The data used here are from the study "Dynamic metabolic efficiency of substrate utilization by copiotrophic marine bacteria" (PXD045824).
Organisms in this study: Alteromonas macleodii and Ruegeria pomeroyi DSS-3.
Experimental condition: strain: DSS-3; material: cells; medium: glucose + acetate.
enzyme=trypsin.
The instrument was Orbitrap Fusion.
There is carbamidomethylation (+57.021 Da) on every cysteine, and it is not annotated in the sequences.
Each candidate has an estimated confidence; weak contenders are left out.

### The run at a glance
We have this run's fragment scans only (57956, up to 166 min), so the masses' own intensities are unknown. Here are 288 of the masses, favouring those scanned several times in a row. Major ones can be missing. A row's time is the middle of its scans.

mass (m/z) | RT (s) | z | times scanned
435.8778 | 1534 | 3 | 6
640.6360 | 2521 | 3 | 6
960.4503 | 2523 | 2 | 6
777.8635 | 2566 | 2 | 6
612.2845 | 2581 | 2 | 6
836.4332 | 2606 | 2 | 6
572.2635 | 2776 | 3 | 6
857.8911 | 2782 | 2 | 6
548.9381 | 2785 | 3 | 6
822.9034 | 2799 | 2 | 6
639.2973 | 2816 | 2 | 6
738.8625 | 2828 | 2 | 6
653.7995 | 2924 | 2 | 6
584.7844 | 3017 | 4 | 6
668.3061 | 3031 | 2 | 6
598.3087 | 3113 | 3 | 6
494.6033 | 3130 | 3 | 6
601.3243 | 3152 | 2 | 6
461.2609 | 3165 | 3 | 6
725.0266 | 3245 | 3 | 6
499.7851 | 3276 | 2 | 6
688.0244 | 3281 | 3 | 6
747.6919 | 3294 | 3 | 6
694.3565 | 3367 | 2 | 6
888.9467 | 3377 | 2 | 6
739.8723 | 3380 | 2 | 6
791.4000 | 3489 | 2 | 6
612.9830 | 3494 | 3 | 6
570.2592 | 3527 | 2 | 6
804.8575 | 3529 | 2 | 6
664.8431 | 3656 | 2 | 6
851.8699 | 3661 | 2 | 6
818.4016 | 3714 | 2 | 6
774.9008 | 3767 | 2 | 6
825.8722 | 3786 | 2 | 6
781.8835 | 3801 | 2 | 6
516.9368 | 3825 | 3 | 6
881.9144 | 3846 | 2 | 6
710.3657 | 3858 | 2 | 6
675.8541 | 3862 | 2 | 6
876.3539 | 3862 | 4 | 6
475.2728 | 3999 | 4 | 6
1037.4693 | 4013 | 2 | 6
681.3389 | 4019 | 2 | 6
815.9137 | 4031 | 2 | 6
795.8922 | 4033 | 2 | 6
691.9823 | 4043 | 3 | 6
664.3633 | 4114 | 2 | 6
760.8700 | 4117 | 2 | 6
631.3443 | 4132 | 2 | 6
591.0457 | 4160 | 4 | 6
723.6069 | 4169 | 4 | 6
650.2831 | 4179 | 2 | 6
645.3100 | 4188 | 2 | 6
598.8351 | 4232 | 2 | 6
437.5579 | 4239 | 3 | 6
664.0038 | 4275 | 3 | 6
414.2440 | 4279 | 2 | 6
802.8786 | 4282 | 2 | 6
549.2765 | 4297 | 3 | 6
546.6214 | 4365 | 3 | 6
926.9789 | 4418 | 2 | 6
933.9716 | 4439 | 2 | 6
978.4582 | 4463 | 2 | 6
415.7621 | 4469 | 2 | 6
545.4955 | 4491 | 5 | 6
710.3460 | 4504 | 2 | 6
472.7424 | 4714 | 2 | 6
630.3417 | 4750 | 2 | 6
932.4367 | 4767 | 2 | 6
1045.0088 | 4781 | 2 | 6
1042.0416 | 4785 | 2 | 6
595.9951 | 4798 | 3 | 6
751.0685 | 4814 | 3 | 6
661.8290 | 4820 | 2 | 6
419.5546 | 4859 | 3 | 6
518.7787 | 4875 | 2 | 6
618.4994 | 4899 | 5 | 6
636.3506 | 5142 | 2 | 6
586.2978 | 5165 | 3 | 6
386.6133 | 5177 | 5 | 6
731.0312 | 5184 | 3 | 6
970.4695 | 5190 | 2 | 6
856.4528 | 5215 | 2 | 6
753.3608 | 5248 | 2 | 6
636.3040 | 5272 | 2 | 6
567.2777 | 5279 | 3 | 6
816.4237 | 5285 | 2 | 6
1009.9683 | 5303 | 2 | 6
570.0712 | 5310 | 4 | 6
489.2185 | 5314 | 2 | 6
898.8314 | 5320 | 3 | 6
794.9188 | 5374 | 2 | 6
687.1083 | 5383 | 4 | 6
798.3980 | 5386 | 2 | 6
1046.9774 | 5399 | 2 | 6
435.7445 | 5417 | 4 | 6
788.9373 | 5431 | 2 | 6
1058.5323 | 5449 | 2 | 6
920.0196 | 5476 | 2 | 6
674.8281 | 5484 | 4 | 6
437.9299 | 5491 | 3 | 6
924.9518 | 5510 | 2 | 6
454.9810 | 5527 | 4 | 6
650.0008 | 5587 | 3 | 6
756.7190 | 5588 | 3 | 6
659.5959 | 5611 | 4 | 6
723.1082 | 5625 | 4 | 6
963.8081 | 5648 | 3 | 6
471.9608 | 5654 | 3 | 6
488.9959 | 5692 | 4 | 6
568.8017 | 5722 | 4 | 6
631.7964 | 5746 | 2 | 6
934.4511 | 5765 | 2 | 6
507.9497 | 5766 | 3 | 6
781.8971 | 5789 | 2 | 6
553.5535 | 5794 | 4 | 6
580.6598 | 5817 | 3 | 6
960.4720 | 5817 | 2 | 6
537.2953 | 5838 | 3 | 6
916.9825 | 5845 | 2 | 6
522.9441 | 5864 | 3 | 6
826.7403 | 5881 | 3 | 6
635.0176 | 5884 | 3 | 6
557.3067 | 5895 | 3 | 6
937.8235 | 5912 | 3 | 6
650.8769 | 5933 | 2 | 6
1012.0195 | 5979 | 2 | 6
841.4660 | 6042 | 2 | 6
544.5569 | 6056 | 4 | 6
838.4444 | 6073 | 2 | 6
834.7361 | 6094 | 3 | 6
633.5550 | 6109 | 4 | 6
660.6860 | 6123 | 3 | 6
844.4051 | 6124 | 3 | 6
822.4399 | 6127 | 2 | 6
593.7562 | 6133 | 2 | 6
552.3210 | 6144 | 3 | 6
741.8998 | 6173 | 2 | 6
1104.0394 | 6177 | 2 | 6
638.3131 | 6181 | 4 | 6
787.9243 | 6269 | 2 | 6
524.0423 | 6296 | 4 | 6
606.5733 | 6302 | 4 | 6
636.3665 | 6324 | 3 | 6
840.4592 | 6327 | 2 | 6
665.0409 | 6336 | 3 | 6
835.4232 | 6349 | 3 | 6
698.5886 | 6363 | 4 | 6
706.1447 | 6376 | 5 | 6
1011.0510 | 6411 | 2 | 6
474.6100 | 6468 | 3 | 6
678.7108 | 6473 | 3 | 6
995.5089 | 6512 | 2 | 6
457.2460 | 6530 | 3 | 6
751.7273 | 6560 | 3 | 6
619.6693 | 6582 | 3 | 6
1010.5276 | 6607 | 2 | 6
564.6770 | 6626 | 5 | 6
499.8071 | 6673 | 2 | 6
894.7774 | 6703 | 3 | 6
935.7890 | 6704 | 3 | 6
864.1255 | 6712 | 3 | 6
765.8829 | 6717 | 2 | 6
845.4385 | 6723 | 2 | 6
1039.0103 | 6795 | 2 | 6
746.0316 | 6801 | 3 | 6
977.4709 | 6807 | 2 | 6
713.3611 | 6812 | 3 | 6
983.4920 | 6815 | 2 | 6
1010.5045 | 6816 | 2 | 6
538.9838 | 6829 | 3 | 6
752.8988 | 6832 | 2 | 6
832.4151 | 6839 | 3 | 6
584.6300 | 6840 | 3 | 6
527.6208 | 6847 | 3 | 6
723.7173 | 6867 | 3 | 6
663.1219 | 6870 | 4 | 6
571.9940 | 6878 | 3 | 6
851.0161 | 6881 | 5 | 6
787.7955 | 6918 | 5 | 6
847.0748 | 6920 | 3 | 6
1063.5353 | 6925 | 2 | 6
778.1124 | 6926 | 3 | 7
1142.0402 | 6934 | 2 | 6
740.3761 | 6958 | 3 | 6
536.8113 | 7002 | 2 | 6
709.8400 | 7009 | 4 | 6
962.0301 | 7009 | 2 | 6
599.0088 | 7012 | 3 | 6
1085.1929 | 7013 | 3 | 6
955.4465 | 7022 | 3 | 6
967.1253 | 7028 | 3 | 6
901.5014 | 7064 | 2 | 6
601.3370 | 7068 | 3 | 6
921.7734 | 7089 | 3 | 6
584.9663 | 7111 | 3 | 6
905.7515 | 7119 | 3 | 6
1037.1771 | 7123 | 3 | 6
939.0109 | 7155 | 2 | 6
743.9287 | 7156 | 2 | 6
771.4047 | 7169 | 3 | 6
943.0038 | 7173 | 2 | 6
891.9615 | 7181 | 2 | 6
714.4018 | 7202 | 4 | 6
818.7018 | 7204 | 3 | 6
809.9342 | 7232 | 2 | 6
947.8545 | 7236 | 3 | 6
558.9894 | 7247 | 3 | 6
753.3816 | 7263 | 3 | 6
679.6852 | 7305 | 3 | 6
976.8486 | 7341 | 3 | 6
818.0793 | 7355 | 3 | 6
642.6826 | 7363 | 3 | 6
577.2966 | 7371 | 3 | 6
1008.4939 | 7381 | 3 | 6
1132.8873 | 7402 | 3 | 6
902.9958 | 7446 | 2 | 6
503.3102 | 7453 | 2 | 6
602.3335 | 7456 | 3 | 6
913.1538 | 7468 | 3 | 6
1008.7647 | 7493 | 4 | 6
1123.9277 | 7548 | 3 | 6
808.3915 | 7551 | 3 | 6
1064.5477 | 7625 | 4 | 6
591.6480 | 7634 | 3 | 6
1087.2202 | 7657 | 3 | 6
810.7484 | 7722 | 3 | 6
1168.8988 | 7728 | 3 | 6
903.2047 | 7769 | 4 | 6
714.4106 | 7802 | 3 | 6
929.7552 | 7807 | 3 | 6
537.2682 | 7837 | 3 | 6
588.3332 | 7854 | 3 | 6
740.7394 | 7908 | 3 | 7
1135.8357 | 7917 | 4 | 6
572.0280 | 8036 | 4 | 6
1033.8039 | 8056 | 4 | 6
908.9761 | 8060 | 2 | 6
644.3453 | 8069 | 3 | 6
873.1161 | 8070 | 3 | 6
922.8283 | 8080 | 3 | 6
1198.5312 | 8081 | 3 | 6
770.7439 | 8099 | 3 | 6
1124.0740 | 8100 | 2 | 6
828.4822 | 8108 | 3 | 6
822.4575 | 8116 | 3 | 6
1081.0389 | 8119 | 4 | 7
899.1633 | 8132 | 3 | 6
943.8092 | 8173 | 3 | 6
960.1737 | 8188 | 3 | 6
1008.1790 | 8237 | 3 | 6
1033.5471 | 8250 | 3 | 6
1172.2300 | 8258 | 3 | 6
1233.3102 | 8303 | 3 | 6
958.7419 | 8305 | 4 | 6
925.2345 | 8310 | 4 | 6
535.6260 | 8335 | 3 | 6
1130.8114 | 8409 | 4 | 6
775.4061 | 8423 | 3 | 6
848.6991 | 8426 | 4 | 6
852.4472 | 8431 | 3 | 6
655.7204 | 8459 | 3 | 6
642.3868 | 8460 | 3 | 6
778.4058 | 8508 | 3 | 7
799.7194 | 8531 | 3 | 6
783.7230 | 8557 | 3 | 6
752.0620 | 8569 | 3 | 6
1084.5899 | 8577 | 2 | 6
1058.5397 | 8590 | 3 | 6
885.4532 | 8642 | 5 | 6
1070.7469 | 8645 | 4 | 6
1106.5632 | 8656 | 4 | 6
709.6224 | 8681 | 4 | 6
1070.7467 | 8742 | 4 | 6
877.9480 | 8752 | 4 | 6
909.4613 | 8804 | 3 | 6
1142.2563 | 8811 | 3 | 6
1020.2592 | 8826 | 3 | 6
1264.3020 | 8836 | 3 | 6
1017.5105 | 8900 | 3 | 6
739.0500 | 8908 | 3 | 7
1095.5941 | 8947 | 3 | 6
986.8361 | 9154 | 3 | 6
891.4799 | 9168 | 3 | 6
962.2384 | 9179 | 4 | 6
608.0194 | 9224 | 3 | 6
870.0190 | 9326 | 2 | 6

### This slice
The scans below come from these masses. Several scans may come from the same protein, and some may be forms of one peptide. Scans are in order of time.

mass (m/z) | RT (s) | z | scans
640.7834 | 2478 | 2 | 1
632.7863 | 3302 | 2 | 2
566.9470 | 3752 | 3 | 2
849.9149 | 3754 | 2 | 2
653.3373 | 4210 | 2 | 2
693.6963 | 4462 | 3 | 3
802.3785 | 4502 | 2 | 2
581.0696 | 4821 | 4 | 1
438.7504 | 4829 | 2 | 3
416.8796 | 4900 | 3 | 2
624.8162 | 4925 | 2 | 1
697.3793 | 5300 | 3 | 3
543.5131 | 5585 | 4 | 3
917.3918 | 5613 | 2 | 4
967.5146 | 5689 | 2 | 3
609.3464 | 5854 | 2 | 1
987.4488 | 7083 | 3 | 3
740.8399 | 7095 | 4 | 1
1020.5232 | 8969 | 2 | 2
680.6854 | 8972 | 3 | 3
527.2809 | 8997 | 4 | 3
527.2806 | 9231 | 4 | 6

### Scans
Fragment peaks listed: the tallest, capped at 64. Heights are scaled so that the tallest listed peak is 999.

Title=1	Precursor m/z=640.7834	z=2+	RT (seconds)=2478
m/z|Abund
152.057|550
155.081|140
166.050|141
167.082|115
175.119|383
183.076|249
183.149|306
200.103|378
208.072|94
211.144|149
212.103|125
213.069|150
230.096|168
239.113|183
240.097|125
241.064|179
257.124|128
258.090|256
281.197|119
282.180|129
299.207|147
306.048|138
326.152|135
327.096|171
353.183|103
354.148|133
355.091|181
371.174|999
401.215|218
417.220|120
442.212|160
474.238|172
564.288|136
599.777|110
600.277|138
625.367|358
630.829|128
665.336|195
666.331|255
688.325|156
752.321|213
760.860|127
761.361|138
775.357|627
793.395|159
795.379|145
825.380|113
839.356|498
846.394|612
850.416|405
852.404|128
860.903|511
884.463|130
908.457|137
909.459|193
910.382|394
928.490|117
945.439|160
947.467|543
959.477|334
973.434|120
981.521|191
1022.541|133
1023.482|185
Assigned peaks:
y1	175.119
y6	752.321
y7	839.356
y9	1023.482
b2	258.090
b3	371.174
b4	442.212
y6-CH4SO	688.325
y7-CH4SO	775.357
y8-CH4SO	846.394
y9-CH4SO	959.477
a2	230.096
PLA internal	282.180
Putative peptide: CPLASTEEM(+15.99)AR
P(correct): 0.99
Other candidates: none
Source protein: methylmalonate-semialdehyde dehydrogenase (CoA acylating) (mmsA, Q5LRC6)
Probable co-eluting peptide: AQAESRDNTPGGATFNGAR (3+, m/z 640.64): b2 200.103, y4 417.220, y5 564.288, y6 665.336, y8 793.395, y9 850.416, y10 947.467, b9 973.434

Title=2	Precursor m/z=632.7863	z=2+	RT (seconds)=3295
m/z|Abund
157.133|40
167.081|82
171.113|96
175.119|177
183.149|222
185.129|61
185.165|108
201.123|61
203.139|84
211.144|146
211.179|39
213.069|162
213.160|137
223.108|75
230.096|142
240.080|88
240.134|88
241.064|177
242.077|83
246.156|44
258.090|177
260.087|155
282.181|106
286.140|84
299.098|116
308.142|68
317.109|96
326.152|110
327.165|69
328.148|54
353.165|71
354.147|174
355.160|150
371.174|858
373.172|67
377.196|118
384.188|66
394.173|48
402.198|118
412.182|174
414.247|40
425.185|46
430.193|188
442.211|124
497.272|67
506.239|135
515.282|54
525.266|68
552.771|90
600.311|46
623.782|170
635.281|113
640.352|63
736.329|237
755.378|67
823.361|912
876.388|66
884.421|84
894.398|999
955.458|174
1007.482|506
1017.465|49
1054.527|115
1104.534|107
Relative to scan 1, the neutral mass is about 15.99 Da lighter. Shared peaks include that scan's b2, b3, b4 and y1. Moved by the same mass: that scan's y6 to 736.329, y7 to 823.361, y9 to 1007.482.
Assigned peaks:
y1	175.119
y2	246.156
y3	377.196
y4	506.239
y5	635.281
y6	736.329
y7	823.361
y7 2+	412.182
y8	894.398
y9	1007.482
y10	1104.534
y10 2+	552.771
b2	258.090
b3	371.174
b4	442.211
y8-H2O	876.388
b2-H2O	240.080
b3-H2O	353.165
a2	230.096
precursor-H2O 2+	623.782
LA-CO internal	157.133
PL-CO internal	183.149
LA internal	185.129
PL internal	211.144
PLA internal	282.181
Putative peptide: CPLASTEEMAR
P(correct): 0.99
Other candidates: none
Source protein: methylmalonate-semialdehyde dehydrogenase (CoA acylating) (mmsA, Q5LRC6)

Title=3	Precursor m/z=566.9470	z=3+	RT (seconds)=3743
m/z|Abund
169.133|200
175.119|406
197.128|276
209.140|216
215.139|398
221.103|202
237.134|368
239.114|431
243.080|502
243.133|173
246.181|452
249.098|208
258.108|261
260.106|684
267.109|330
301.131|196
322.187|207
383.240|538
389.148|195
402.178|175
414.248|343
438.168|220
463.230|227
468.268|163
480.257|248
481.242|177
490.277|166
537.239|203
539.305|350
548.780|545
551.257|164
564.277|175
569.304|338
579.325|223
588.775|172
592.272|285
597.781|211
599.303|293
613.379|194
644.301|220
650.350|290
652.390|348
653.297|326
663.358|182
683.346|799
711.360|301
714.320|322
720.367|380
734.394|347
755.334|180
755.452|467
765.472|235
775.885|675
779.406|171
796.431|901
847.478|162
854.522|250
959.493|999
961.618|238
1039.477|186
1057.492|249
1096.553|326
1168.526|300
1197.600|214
Assigned peaks:
y2	246.181
y3	383.240
y5	569.304
y6	683.346
y7	796.431
y8	959.493
y9	1096.553
y9 2+	548.780
y10	1197.600
y10 2+	599.303
y12 2+	720.367
b2	260.106
b3	389.148
y7-NH3	779.406
y12-H2O 2+	711.360
y13-NH3 2+	775.885
b2-NH3	243.080
LT-H2O internal	197.128
HV-CO internal	209.140
LT internal	215.139
TH-H2O internal	221.103
HV internal	237.134
TH internal	239.114
EL internal	243.133
EH-H2O internal	249.098
QE internal	258.108
EH internal	267.109
HY internal	301.131
THY internal	402.178
ELTH internal	481.242
Putative peptide: MQELTHYINGEHVK
P(correct): 0.99
Other candidates: none
Source protein: methylmalonate-semialdehyde dehydrogenase (CoA acylating) (mmsA, Q5LRC6)
Probable co-eluting peptide: AIHAAAQALVAAAKPAAR (3+, m/z 567.67): y1 175.119, b3 322.187, y4 414.248, y6 613.379, b7 663.358, b8 734.394, y8 755.452, b9 847.478, y9 854.522

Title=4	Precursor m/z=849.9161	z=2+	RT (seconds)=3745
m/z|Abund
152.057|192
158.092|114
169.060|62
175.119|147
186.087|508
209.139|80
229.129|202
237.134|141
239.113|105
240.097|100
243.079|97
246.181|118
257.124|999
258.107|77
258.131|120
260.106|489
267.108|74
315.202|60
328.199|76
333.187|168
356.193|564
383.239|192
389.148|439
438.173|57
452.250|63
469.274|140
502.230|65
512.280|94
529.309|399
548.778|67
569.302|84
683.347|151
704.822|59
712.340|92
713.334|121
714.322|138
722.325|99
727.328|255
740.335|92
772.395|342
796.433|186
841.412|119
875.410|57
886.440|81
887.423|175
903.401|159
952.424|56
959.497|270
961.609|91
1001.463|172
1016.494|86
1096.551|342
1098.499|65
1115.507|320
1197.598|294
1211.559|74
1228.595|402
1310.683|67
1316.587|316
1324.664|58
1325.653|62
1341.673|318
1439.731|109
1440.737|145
Same neutral mass as scan 3, in a different charge state and at about the same time. The peaks in common include that scan's y3, y5, y6, y7, y8, y9, y9 2+ and y10.
Assigned peaks:
y2	246.181
y3	383.239
y4	512.280
y5	569.302
y6	683.347
y7	796.433
y8	959.497
y9	1096.551
y9 2+	548.778
y10	1197.598
y11	1310.683
y12	1439.731
b2	260.106
b3	389.148
b4	502.230
b6	740.335
b7	903.401
b8	1016.494
b11	1316.587
b12 2+	727.328
b2-NH3	243.079
b6-H2O	722.325
a6	712.340
a7	875.410
NGEH internal	438.173
y12 isotope	1440.737
Putative peptide: MQELTHYINGEHVK
P(correct): 0.99
Other candidates: none
Source protein: methylmalonate-semialdehyde dehydrogenase (CoA acylating) (mmsA, Q5LRC6)
Probable co-eluting peptide: NAAVILNNNNEPVGTR (2+, m/z 848.44): y1 175.119, b2 186.087, b3 257.124, y3 333.187, b4 356.193, b5 469.274, y5 529.309, y7 772.395, y8 886.440

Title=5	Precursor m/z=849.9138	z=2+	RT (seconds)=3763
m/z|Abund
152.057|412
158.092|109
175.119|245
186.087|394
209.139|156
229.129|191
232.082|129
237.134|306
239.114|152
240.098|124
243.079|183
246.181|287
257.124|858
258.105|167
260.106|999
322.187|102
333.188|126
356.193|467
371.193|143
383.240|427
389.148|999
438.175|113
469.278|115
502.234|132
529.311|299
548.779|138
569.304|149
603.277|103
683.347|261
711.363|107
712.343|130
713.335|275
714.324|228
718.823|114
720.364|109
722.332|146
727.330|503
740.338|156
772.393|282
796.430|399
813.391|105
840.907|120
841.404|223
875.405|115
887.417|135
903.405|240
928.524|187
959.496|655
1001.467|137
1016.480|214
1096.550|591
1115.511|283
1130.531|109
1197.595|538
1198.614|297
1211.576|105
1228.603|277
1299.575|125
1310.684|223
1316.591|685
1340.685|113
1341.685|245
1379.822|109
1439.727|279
The same precursor as scan 4 and at about the same time. Shared peaks include that scan's y6, y7, y8, y9, y9 2+, y10, y11 and y12.
Assigned peaks:
y2	246.181
y3	383.240
y5	569.304
y6	683.347
y7	796.430
y8	959.496
y9	1096.550
y9 2+	548.779
y10	1197.595
y11	1310.684
y12	1439.727
y12 2+	720.364
b2	260.106
b3	389.148
b4	502.234
b5	603.277
b6	740.338
b7	903.405
b8	1016.480
b9	1130.531
b11	1316.591
b12 2+	727.330
y12-H2O 2+	711.363
b2-NH3	243.079
b6-H2O	722.332
b11-NH3	1299.575
a6	712.343
a7	875.405
precursor-H2O 2+	840.907
precursor-NH3 2+	841.404
HV-CO internal	209.139
HV internal	237.134
TH internal	239.114
QEL internal	371.193
NGEH internal	438.175
Putative peptide: MQELTHYINGEHVK
P(correct): 0.99
Other candidates: none
Source protein: methylmalonate-semialdehyde dehydrogenase (CoA acylating) (mmsA, Q5LRC6)
Probable co-eluting peptide: NAAVILNNNNEPVGTR (2+, m/z 848.44): y1 175.119, b2 186.087, b3 257.124, y3 333.188, b4 356.193, b5 469.278, y5 529.311, y7 772.393, y12 1340.685

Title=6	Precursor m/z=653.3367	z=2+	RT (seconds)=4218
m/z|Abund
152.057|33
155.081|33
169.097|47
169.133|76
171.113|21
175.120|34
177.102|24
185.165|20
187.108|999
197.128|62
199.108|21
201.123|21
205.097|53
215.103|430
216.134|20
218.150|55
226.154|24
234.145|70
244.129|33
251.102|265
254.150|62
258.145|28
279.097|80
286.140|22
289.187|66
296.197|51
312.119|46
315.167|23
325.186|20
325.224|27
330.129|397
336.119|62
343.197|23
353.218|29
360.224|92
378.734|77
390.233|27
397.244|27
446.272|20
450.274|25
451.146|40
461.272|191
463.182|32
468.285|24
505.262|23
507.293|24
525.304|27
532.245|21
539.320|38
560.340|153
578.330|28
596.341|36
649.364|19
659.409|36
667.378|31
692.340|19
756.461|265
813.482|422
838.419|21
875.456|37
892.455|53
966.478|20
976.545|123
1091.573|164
Assigned peaks:
y2	218.150
y3	289.187
y4	360.224
y5	461.272
y6	560.340
y7	659.409
y8	756.461
y8 2+	378.734
y9	813.482
y10	976.545
y11	1091.573
b2	215.103
b3	330.129
y2-NH3	201.123
y4-NH3	343.197
b3-H2O	312.119
a2	187.108
GP internal	155.081
PV-CO internal	169.133
PV internal	197.128
TAA internal	244.129
DY-CO internal	251.102
GPV internal	254.150
DY internal	279.097
PVV internal	296.197
TAAA internal	315.167
DYG internal	336.119
GPVV internal	353.218
PVVT internal	397.244
PVVTAA internal	539.320
Putative peptide: DVDYGPVVTAAAK
P(correct): 0.99
Other candidates: none
Source protein: methylmalonate-semialdehyde dehydrogenase (CoA acylating) (mmsA, Q5LRC6)

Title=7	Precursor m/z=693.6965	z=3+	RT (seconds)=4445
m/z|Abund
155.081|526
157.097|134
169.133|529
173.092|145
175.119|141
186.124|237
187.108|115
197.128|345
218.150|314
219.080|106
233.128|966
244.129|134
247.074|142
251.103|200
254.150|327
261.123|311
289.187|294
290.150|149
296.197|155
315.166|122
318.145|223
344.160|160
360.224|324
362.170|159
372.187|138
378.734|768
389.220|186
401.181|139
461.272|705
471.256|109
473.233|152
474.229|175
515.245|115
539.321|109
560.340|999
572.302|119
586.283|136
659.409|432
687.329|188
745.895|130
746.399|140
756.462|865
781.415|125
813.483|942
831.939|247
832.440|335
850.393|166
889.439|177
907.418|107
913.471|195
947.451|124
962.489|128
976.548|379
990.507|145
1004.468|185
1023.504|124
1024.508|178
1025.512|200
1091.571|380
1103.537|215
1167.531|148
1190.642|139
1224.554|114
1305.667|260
Compared with scan 6, this peptide measures about 773.41 Da heavier. Shared peaks include scan 6's y5, y6, y7, y8, y8 2+, y9, y10 and y11. Shifted by that mass: scan 6's b3 to 1103.537 (b11 here).
Assigned peaks:
y2	218.150
y3	289.187
y4	360.224
y5	461.272
y6	560.340
y7	659.409
y8	756.462
y8 2+	378.734
y9	813.483
y10	976.548
y11	1091.571
y12	1190.642
y13	1305.667
y15 2+	745.895
y16 2+	781.415
y17 2+	831.939
y18 2+	913.471
y20 2+	990.507
b2	157.097
b3	254.150
b9	889.439
b11	1103.537
GP internal	155.081
PV-CO internal	169.133
TA internal	173.092
GK internal	186.124
PV internal	197.128
PY-CO internal	233.128
KD internal	244.129
PY internal	261.123
PVV internal	296.197
TAAA internal	315.166
GPY internal	318.145
PYT-H2O internal	344.160
PYT internal	362.170
AGKD internal	372.187
PVVTAA internal	539.321
y15 2+ isotope	746.399
y17 2+ isotope	832.440
Putative peptide: VGPYTAGKDVDYGPVVTAAAK
P(correct): 0.99
Other candidates: none
Source protein: methylmalonate-semialdehyde dehydrogenase (CoA acylating) (mmsA, Q5LRC6)

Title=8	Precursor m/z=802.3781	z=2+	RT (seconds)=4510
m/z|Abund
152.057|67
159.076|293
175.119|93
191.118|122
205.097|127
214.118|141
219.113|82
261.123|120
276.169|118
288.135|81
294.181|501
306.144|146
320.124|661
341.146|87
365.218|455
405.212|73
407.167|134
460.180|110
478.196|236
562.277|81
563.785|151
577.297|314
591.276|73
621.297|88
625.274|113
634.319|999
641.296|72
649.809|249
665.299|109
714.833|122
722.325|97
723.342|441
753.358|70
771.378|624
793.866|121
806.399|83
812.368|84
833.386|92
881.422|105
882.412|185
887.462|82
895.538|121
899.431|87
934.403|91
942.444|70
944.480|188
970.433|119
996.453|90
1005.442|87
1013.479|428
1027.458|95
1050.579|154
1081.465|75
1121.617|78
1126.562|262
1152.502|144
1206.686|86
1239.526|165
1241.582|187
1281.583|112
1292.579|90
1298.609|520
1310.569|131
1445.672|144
Assigned peaks:
y2	294.181
y3	365.218
y5	577.297
y6	634.319
y7	771.378
y8	899.431
y9	1013.479
y10	1126.562
y10 2+	563.785
y11	1241.582
y11 2+	621.297
y12	1298.609
y12 2+	649.809
y13	1445.672
y13 2+	723.342
b2	159.076
b3	306.144
b5	478.196
b6	591.276
b9	970.433
b10	1027.458
b12	1239.526
b13	1310.569
y2-H2O	276.169
y8-H2O	881.422
y8-NH3	882.412
y9-NH3	996.453
y12-NH3	1281.583
y12-NH3 2+	641.296
y13-NH3 2+	714.833
b3-H2O	288.135
b5-H2O	460.180
a9	942.444
precursor-NH3 2+	793.866
AF-CO internal	191.118
FG internal	205.097
AF internal	219.113
FGD internal	320.124
GPDA internal	341.146
HGPD internal	407.167
Putative peptide: SAFGDLNQHGPDAFK
P(correct): 0.99
Other candidates: none
Source protein: methylmalonate-semialdehyde dehydrogenase (CoA acylating) (mmsA, Q5LRC6)

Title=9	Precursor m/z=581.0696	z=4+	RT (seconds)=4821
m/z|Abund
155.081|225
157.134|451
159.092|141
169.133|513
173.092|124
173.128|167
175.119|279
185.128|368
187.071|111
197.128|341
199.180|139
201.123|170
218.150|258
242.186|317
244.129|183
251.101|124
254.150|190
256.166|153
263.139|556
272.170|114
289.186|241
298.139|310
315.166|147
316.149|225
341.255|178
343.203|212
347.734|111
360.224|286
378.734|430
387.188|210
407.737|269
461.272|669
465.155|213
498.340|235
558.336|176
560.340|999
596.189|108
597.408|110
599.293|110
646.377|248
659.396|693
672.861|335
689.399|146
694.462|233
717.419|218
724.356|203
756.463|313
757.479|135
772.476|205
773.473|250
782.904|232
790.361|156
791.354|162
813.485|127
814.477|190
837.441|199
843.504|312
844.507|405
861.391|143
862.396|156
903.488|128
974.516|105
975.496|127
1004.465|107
Assigned peaks:
y2	218.150
y3	289.186
y4	360.224
y5	461.272
y6	560.340
y8	756.463
y8 2+	378.734
y9	813.485
b2	242.186
b3	341.255
b13 2+	672.861
b15 2+	782.904
y2-NH3	201.123
TAA internal	244.129
VGP internal	254.150
TAAA internal	315.166
Putative peptide: LKVGPYTAGKDVDYGPVVTAAAK as its M+1 isotope
P(correct): 0.99
Other candidates: none
Source protein: methylmalonate-semialdehyde dehydrogenase (CoA acylating) (mmsA, Q5LRC6)

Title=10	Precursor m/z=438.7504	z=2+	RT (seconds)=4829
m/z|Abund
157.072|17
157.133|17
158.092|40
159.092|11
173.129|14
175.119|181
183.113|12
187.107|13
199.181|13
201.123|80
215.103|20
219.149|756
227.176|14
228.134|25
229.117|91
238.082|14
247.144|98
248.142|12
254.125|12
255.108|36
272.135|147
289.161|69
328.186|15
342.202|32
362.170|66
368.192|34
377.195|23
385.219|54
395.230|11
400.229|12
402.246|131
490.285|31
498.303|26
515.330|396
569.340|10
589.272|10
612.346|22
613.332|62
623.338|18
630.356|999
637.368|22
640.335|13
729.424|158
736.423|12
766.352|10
Assigned peaks:
y1	175.119
y2	289.161
y3	402.246
y4	515.330
y5	630.356
y6	729.424
b2	247.144
b3	362.170
y1-NH3	158.092
y2-NH3	272.135
y3-NH3	385.219
y4-NH3	498.303
y5-H2O	612.346
y5-NH3	613.332
a2	219.149
VD-CO internal	187.107
LL-CO internal	199.181
DL-CO internal	201.123
VD internal	215.103
LL internal	227.176
LN internal	228.134
DL internal	229.117
VDL internal	328.186
DLL internal	342.202
Putative peptide: FVDLLNR
P(correct): 0.99
Other candidates: none
Source protein: methylmalonate-semialdehyde dehydrogenase (CoA acylating) (mmsA, Q5LRC6)

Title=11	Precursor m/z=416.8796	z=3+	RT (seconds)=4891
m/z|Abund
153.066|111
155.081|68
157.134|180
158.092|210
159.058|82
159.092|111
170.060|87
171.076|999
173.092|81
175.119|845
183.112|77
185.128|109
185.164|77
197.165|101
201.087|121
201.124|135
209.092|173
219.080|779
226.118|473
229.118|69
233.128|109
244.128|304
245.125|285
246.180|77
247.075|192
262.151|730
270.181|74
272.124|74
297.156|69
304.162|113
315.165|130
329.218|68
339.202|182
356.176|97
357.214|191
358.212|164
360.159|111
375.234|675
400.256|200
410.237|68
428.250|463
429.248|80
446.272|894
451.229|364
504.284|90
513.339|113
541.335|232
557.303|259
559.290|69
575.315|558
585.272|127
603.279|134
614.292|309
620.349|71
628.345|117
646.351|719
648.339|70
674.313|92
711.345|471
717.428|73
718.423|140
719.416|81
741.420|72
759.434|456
Assigned peaks:
y1	175.119
y2	262.151
y3	375.234
y4	446.272
y5	575.315
y6	646.351
y7	759.434
b2	247.075
b5	603.279
b6	674.313
y1-NH3	158.092
y2-NH3	245.125
y3-NH3	358.212
y4-NH3	429.248
y5-H2O	557.303
y6-H2O	628.345
y6-NH3 2+	315.165
y7-H2O	741.420
b5-H2O	585.272
a2	219.080
LA-CO internal	157.134
AE-CO internal	173.092
LS-H2O internal	183.112
LA internal	185.128
AE internal	201.087
LS internal	201.124
DK internal	244.128
AEA internal	272.124
DKL internal	357.214
DKLA internal	428.250
Putative peptide: DMDKLAEALSR
P(correct): 0.99
Other candidates: none
Source protein: methylmalonate-semialdehyde dehydrogenase (CoA acylating) (mmsA, Q5LRC6)

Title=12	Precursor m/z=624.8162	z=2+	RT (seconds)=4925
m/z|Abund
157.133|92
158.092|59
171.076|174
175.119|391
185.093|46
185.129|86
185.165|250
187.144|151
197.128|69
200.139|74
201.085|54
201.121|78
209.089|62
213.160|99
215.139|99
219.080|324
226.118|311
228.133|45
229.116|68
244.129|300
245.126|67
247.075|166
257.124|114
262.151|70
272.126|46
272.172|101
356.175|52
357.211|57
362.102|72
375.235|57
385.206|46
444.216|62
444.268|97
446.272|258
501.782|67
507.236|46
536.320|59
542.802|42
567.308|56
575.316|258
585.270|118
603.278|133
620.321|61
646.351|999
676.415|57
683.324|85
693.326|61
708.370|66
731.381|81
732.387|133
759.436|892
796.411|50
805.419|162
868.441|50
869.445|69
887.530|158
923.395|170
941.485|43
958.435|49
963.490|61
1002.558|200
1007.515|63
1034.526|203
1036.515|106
The same neutral mass as scan 11, in a different charge state. The peaks in common include scan 11's b5, y1, y2, y3, y4, y5, y6 and y7.
Assigned peaks:
y1	175.119
y2	262.151
y3	375.235
y4	446.272
y5	575.316
y6	646.351
y7	759.436
y8	887.530
y8 2+	444.268
y9	1002.558
y9 2+	501.782
y10 2+	567.308
b2	247.075
b3	362.102
b5	603.278
y1-NH3	158.092
y2-NH3	245.126
b5-H2O	585.270
a2	219.080
LA-CO internal	157.133
LA internal	185.129
AE internal	201.085
LS internal	201.121
DK internal	244.129
AEA internal	272.126
DKL internal	357.211
LAEA internal	385.206
Putative peptide: DMDKLAEALSR
P(correct): 0.99
Other candidates: none
Source protein: methylmalonate-semialdehyde dehydrogenase (CoA acylating) (mmsA, Q5LRC6)

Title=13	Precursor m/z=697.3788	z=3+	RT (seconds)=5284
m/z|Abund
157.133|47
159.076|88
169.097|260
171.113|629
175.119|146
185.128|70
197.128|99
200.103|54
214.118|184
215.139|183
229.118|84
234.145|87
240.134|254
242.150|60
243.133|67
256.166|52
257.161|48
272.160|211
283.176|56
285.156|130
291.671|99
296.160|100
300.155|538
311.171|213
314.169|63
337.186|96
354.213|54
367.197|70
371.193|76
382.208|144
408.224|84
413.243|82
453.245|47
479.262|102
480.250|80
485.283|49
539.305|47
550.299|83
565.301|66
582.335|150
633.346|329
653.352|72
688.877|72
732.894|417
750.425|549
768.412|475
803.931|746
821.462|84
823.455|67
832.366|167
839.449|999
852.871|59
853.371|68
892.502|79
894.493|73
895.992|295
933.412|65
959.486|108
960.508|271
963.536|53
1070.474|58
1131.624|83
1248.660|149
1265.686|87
Assigned peaks:
y1	175.119
y11	1265.686
y11 2+	633.346
y13 2+	732.894
y14 2+	768.412
y15 2+	803.931
y16 2+	839.449
y17 2+	895.992
y18 2+	960.508
b2	171.113
b3	300.155
b4	413.243
y4-NH3	539.305
y5-NH3	653.352
y7-NH3	823.455
y8-NH3	894.493
y11-NH3	1248.660
a3	272.160
IA-CO internal	157.133
PA internal	169.097
IA internal	185.128
AQ internal	200.103
VN internal	214.118
EI-CO internal	215.139
VE internal	229.118
AAV internal	242.150
EI internal	243.133
IAA internal	256.166
AVN internal	285.156
EIA-H2O internal	296.160
VNP internal	311.171
EIA internal	314.169
AVNP internal	382.208
Putative peptide: AVEIAAAAQPAWAAVNPQRR
P(correct): 0.90
Other candidates: none
Source protein: methylmalonate-semialdehyde dehydrogenase (CoA acylating) (mmsA, Q5LRC6)

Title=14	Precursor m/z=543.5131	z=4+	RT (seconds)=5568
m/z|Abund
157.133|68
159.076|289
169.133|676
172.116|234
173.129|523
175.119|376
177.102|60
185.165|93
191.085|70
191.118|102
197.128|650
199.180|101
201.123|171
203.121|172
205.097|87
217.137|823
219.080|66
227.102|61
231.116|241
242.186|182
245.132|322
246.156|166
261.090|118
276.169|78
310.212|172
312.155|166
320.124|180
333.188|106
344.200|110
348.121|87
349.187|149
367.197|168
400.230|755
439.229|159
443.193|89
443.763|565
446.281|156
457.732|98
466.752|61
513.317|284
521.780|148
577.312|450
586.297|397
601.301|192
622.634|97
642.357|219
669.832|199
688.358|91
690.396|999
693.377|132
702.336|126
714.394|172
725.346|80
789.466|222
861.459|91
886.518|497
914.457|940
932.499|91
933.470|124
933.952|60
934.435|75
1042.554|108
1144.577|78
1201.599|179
Against scan 8, this peptide measures about 567.28 Da heavier. Recurring here: scan 8's b2. Moved by the same mass: that scan's y2 to 861.459 (y6 here), y3 to 932.499 (y7 here), y5 to 1144.577 (y9 here), y6 to 1201.599 (y10 here).
Assigned peaks:
y1	175.119
y2	276.169
y3	439.229
y4	586.297
y5	714.394
y6	861.459
y7	932.499
y7 2+	466.752
y9	1144.577
y10	1201.599
y10 2+	601.301
y11 2+	669.832
y16 3+	622.634
b2	159.076
y5-NH3 2+	349.187
y12-NH3 2+	725.346
Putative peptide: SAFGDLNQHGPDAFKFYTR
P(correct): 0.99
Other candidates: none
Source protein: methylmalonate-semialdehyde dehydrogenase (CoA acylating) (mmsA, Q5LRC6)

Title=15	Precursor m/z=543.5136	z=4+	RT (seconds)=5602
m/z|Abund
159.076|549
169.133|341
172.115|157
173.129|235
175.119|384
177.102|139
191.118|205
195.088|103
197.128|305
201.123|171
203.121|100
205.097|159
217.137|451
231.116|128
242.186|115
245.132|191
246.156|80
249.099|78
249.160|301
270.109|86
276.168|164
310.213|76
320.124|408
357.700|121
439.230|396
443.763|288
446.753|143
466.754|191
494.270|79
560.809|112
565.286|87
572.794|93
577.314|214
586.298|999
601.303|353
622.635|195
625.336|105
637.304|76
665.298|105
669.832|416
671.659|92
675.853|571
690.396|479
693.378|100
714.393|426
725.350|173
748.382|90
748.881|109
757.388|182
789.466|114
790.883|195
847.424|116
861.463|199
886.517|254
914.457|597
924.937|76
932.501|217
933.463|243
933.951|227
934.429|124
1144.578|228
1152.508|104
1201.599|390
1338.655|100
Same precursor as scan 14. Shared peaks include scan 14's y6, y7, y7 2+, y9, y10, y10 2+, y11 2+ and y16 3+.
Assigned peaks:
y1	175.119
y2	276.168
y3	439.230
y4	586.298
y5	714.393
y5 2+	357.700
y6	861.463
y7	932.501
y7 2+	466.754
y9	1144.578
y9 2+	572.794
y10	1201.599
y10 2+	601.303
y11	1338.655
y11 2+	669.832
y13 2+	790.883
y14 2+	847.424
y14 3+	565.286
y16 3+	622.635
y17 3+	671.659
b2	159.076
y12-NH3 2+	725.350
y16-NH3 2+	924.937
FG-CO internal	177.102
HG internal	195.088
FG internal	205.097
GPD internal	270.109
FGD internal	320.124
Putative peptide: SAFGDLNQHGPDAFKFYTR
P(correct): 0.99
Other candidates: none
Source protein: methylmalonate-semialdehyde dehydrogenase (CoA acylating) (mmsA, Q5LRC6)

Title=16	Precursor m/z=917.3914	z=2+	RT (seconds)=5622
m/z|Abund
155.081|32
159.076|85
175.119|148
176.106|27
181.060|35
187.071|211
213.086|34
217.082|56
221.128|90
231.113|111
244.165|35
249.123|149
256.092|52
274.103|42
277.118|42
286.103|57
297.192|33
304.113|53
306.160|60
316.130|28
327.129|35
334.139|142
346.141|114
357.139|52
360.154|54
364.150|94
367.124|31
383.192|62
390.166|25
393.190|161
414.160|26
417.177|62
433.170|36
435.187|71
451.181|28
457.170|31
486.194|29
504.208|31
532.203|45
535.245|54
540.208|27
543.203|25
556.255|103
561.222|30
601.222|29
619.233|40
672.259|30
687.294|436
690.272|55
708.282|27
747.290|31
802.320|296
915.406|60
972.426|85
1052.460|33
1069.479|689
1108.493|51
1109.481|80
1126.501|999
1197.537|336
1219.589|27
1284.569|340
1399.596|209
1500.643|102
Assigned peaks:
y1	175.119
y2	306.160
y3	393.190
y4	556.255
y5	687.294
y6	802.320
y7	915.406
y8	972.426
y9	1069.479
y9 2+	535.245
y10	1126.501
y11	1197.537
y12	1284.569
y13	1399.596
y14	1500.643
b2	187.071
b3	334.139
b4	435.187
b7	708.282
y9-NH3	1052.460
y10-H2O	1108.493
y10-NH3	1109.481
b3-H2O	316.130
b4-H2O	417.177
b5-H2O	532.203
b6-H2O	619.233
b7-H2O	690.272
b8-H2O	747.290
a2	159.076
GP internal	155.081
TD internal	217.082
FT-CO internal	221.128
FT-H2O internal	231.113
FT internal	249.123
DSA-H2O internal	256.092
DSA internal	274.103
EF internal	277.118
TDS-H2O internal	286.103
TDS internal	304.113
FTD-H2O internal	346.141
FTD internal	364.150
PGID internal	383.192
FTDS internal	451.181
Putative peptide: GEFTDSAGPGIDMYSMR
P(correct): 0.99
Other candidates: none
Source protein: methylmalonate-semialdehyde dehydrogenase (CoA acylating) (mmsA, Q5LRC6)

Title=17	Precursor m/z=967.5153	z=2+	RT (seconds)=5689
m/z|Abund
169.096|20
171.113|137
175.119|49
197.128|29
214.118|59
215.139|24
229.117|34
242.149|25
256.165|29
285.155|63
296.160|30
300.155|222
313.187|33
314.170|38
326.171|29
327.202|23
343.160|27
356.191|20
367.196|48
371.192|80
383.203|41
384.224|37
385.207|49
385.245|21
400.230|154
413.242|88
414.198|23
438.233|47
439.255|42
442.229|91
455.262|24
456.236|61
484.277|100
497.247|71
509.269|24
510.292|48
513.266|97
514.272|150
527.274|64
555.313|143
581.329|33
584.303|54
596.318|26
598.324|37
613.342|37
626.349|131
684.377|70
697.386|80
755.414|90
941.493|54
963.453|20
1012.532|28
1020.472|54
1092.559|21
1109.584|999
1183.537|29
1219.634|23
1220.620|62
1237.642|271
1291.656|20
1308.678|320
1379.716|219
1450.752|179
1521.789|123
Compared with scan 13, the neutral mass is about 156.10 Da lighter. Shared peaks include scan 13's b2, b3, b4 and y1. Shifted by that mass: that scan's y11 to 1109.584 (y10 here).
Assigned peaks:
y1	175.119
y3	400.230
y4	514.272
y5	613.342
y6	684.377
y7	755.414
y8	941.493
y9	1012.532
y10	1109.584
y11	1237.642
y12	1308.678
y13	1379.716
y14	1450.752
y15	1521.789
b2	171.113
b3	300.155
b4	413.242
b5	484.277
b6	555.313
b7	626.349
b8	697.386
y3-NH3	383.203
y4-NH3	497.247
y5-NH3	596.318
y10-NH3	1092.559
y11-NH3	1220.620
y12-NH3	1291.656
a4	385.245
PA internal	169.096
VN internal	214.118
VE internal	229.117
AAV internal	242.149
IAA internal	256.165
AVN internal	285.155
EIA-H2O internal	296.160
EIA internal	314.170
IAAA internal	327.202
AAVN internal	356.191
EIAA internal	385.207
Putative peptide: AVEIAAAAQPAWAAVNPQR
P(correct): 0.99
Other candidates: none
Source protein: methylmalonate-semialdehyde dehydrogenase (CoA acylating) (mmsA, Q5LRC6)

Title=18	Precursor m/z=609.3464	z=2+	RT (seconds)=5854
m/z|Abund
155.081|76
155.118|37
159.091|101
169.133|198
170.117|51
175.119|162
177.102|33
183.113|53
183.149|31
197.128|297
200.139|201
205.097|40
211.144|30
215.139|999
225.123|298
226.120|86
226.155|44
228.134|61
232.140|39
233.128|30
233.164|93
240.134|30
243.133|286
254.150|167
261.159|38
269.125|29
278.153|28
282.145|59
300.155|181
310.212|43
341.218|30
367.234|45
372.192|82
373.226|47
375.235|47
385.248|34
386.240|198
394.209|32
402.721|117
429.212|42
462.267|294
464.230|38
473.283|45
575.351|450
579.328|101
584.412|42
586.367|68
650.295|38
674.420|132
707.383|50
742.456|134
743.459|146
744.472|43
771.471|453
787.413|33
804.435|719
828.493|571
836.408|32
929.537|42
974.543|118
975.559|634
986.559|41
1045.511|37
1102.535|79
Assigned peaks:
y1	175.119
y3	375.235
y4	462.267
y5	575.351
y6	674.420
y7	771.471
y7 2+	386.240
y8	828.493
y9	975.559
b2	243.133
b2-H2O	225.123
b3-H2O	372.192
b4-H2O	429.212
a2	215.139
GP internal	155.081
PV-CO internal	169.133
FG-CO internal	177.102
PV internal	197.128
FG internal	205.097
IF-CO internal	233.164
GPV internal	254.150
IF internal	261.159
PVL internal	310.212
GPVL internal	367.234
Putative peptide: EIFGPVLSTVR
P(correct): 0.99
Other candidates: none
Source protein: methylmalonate-semialdehyde dehydrogenase (CoA acylating) (mmsA, Q5LRC6)
Probable co-eluting peptide: NLLEQKGPQAVADWMK (3+, m/z 609.98): b2 228.134, y2 278.153, b3 341.218, y3 464.230, y5 650.295, y9 1045.511, y10 1102.535

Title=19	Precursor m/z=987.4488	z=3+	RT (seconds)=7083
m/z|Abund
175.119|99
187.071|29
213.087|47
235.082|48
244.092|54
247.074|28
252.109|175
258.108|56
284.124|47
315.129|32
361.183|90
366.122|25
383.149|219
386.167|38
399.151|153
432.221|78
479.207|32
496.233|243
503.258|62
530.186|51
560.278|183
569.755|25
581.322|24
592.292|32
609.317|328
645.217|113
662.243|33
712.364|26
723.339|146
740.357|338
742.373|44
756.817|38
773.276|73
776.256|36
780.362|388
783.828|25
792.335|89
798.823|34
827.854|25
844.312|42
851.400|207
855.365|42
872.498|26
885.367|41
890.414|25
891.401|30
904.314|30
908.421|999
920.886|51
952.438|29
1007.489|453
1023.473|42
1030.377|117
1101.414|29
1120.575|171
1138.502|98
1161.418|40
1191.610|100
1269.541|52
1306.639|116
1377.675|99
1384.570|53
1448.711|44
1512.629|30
Assigned peaks:
y1	175.119
y3	361.183
y4	432.221
y5	503.258
y6	560.278
y7	723.339
y8	780.362
y9	851.400
y10	908.421
y11	1007.489
y12	1120.575
y13	1191.610
y14	1306.639
y15	1377.675
y16	1448.711
b2	252.109
b3	383.149
b4	496.233
b5	609.317
b6	740.357
b8	952.438
b9	1023.473
b10	1138.502
b10 2+	569.755
b11	1269.541
b12	1384.570
b13	1512.629
b13 2+	756.817
b14 2+	792.335
b15 2+	827.854
b16 2+	885.367
b17 2+	920.886
y10-H2O	890.414
y10-NH3	891.401
b2-NH3	235.082
b3-NH3	366.122
b4-NH3	479.207
b5-NH3	592.292
b14-NH3 2+	783.828
a5	581.322
a6	712.364
DA internal	187.071
PD internal	213.087
DQ internal	244.092
DM internal	247.074
AAD internal	258.108
PDA internal	284.124
DQA internal	315.129
DQAA internal	386.167
PDAD internal	399.151
PDADMD internal	645.217
Putative peptide: NHMIIMPDADMDQAADALVGAGYGAAGER
P(correct): 0.99
Other candidates: none
Source protein: methylmalonate-semialdehyde dehydrogenase (CoA acylating) (mmsA, Q5LRC6)

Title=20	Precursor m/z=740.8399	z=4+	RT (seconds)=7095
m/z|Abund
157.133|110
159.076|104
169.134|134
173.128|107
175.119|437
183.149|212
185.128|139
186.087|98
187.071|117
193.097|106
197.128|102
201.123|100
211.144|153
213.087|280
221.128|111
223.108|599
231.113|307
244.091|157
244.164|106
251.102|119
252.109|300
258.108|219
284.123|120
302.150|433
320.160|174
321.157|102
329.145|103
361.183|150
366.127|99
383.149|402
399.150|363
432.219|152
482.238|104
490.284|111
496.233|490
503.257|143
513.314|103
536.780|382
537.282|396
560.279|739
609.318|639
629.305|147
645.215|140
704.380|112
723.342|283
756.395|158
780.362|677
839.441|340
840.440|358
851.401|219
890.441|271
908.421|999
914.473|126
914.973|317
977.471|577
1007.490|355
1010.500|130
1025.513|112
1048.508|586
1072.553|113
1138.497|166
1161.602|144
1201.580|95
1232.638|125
The same neutral mass as scan 19, at another charge and at about the same time. The peaks in common include that scan's y4, y5, y6, y7, y8, y9, y10 and y11.
Assigned peaks:
y1	175.119
y3	361.183
y4	432.219
y5	503.257
y6	560.279
y7	723.342
y8	780.362
y9	851.401
y10	908.421
y11	1007.490
b2	252.109
b3	383.149
b4	496.233
b5	609.318
b10	1138.497
b3-NH3	366.127
GAG internal	186.087
AAD internal	258.108
PDA internal	284.123
AADA internal	329.145
PDAD internal	399.150
PDADMD internal	645.215
Putative peptide: NHMIIMPDADMDQAADALVGAGYGAAGER
P(correct): 0.99
Other candidates: none
Source protein: methylmalonate-semialdehyde dehydrogenase (CoA acylating) (mmsA, Q5LRC6)

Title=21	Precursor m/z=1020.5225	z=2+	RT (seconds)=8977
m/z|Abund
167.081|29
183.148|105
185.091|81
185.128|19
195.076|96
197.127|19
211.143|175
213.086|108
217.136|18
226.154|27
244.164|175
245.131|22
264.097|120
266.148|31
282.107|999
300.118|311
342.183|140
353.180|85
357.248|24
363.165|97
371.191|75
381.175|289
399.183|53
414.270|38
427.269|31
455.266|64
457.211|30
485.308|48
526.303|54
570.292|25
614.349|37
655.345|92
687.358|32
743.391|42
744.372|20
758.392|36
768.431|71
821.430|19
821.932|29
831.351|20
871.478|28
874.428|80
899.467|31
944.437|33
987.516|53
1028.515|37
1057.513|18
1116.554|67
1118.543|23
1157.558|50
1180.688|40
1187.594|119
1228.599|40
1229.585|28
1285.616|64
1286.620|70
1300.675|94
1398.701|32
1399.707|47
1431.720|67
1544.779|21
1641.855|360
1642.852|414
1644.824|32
Assigned peaks:
y2	244.164
y3	357.248
y4	414.270
y5	485.308
y6	614.349
y7	743.391
y8	874.428
y9	987.516
y10	1116.554
y11	1187.594
y12	1300.675
y13	1431.720
y15	1641.855
y15 2+	821.430
b2	213.086
b3	300.118
b4	399.183
y2-H2O	226.154
b2-H2O	195.076
b3-H2O	282.107
b4-H2O	381.175
a2	185.091
a4	371.191
PL-CO internal	183.148
LA internal	185.128
VP internal	197.127
PL internal	211.143
LM-CO internal	217.136
LM internal	245.131
PLM internal	342.183
PLML internal	455.266
PLMLA internal	526.303
PLMLAE internal	655.345
y15 2+ isotope	821.932
y15 isotope	1642.852
Putative peptide: DPSVPLMLAELMEEAGLPK
P(correct): 0.99
Other candidates: none
Source protein: methylmalonate-semialdehyde dehydrogenase (CoA acylating) (mmsA, Q5LRC6)

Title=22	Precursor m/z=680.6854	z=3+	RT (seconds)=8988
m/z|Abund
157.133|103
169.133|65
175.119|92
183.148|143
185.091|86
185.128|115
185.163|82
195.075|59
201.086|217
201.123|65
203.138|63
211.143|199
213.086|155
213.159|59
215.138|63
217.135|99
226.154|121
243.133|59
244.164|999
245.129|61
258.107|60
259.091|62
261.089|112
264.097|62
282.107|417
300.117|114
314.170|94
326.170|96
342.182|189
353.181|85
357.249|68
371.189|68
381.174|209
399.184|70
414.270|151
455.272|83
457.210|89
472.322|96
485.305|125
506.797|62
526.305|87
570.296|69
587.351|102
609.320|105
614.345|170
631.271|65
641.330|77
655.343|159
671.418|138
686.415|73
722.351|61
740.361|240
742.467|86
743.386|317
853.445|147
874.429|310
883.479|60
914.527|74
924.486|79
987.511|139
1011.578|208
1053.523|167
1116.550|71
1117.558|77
The same neutral mass as scan 21, in a different charge state and at about the same time. The peaks in common include scan 21's y3, y4, y5, y6, y7, y8, y9 and y10.
Assigned peaks:
y2	244.164
y3	357.249
y4	414.270
y5	485.305
y6	614.345
y7	743.386
y8	874.429
y9	987.511
y10	1116.550
b2	213.086
b3	300.117
b4	399.184
b6	609.320
b7	740.361
b8	853.445
b9	924.486
b10	1053.523
y2-H2O	226.154
b2-H2O	195.075
b3-H2O	282.107
b4-H2O	381.174
b7-H2O	722.351
a2	185.091
a4	371.189
LA-CO internal	157.133
PL-CO internal	183.148
LA internal	185.128
AE internal	201.086
PL internal	211.143
EL-CO internal	215.138
LM-CO internal	217.135
EL internal	243.133
LM internal	245.129
EAG internal	258.107
EE internal	259.091
ME internal	261.089
LAE internal	314.170
PLM internal	342.182
PLMLA internal	526.305
PLMLAE internal	655.343
y10 isotope	1117.558
Putative peptide: DPSVPLMLAELMEEAGLPK
P(correct): 0.99
Other candidates: none
Source protein: methylmalonate-semialdehyde dehydrogenase (CoA acylating) (mmsA, Q5LRC6)

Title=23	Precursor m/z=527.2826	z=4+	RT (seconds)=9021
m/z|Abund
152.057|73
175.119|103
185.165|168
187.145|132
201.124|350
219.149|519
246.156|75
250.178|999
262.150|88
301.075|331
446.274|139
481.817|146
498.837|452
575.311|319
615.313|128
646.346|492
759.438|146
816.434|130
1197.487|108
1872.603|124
Against scan 12, the neutral mass is about 857.48 Da heavier. Recurring here: scan 12's y1, y2, y4, y5, y6 and y7.
Assigned peaks:
y1	175.119
y2	262.150
y4	446.274
y5	575.311
y6	646.346
y7	759.438
y14 2+	816.434
a2	219.149
Putative peptide: FVDLLNRDMDKLAEALSR
P(correct): 0.90
Other candidates: none
Source protein: methylmalonate-semialdehyde dehydrogenase (CoA acylating) (mmsA, Q5LRC6)

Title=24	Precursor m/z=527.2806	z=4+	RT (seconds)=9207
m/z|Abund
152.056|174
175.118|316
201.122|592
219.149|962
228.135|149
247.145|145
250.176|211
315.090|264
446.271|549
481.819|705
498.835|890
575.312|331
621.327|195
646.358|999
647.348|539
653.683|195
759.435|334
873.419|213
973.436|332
The same precursor as scan 23, but 3 min later. Recurring here: scan 23's y1, y4, y5, y6 and y7.
Assigned peaks:
y1	175.118
y4	446.271
y5	575.312
y6	646.358
y7	759.435
y17 3+	653.683
b2	247.145
a2	219.149
LS internal	201.122
LN internal	228.135
Putative peptide: FVDLLNRDMDKLAEALSR
P(correct): 0.90
Other candidates: none
Source protein: methylmalonate-semialdehyde dehydrogenase (CoA acylating) (mmsA, Q5LRC6)

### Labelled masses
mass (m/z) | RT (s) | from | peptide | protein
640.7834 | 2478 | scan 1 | CPLASTEEM(+15.99)AR | mmsA
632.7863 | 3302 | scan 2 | CPLASTEEMAR | mmsA
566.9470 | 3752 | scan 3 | MQELTHYINGEHVK | mmsA
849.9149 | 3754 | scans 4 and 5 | MQELTHYINGEHVK | mmsA
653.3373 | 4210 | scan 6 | DVDYGPVVTAAAK | mmsA
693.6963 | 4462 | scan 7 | VGPYTAGKDVDYGPVVTAAAK | mmsA
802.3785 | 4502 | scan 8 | SAFGDLNQHGPDAFK | mmsA
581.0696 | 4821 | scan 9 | LKVGPYTAGKDVDYGPVVTAAAK as its M+1 isotope | mmsA
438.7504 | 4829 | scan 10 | FVDLLNR | mmsA
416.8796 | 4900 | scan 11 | DMDKLAEALSR | mmsA
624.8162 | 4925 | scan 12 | DMDKLAEALSR | mmsA
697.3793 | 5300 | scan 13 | AVEIAAAAQPAWAAVNPQRR | mmsA
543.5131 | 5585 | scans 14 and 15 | SAFGDLNQHGPDAFKFYTR | mmsA
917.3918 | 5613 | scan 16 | GEFTDSAGPGIDMYSMR | mmsA
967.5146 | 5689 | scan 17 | AVEIAAAAQPAWAAVNPQR | mmsA
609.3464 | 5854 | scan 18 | EIFGPVLSTVR | mmsA
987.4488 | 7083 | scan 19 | NHMIIMPDADMDQAADALVGAGYGAAGER | mmsA
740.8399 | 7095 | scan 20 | NHMIIMPDADMDQAADALVGAGYGAAGER | mmsA
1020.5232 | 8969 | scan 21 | DPSVPLMLAELMEEAGLPK | mmsA
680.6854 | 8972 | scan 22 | DPSVPLMLAELMEEAGLPK | mmsA
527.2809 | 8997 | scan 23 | FVDLLNRDMDKLAEALSR | mmsA
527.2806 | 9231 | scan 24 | FVDLLNRDMDKLAEALSR | mmsA

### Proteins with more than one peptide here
- Scans 1, 2, 3, 4, 5, 6, 7, 8, 9, 10, 11, 12, 13, 14, 15, 16, 17, 18, 19, 20, 21, 22, 23 and 24: 16 peptides of methylmalonate-semialdehyde dehydrogenase (CoA acylating) (mmsA, Q5LRC6). These scans cover residues 1-14, 35-65, 72-89, 121-137, 178-196, 252-280, 309-331, 384-394 and 457-475 of its 499 residues.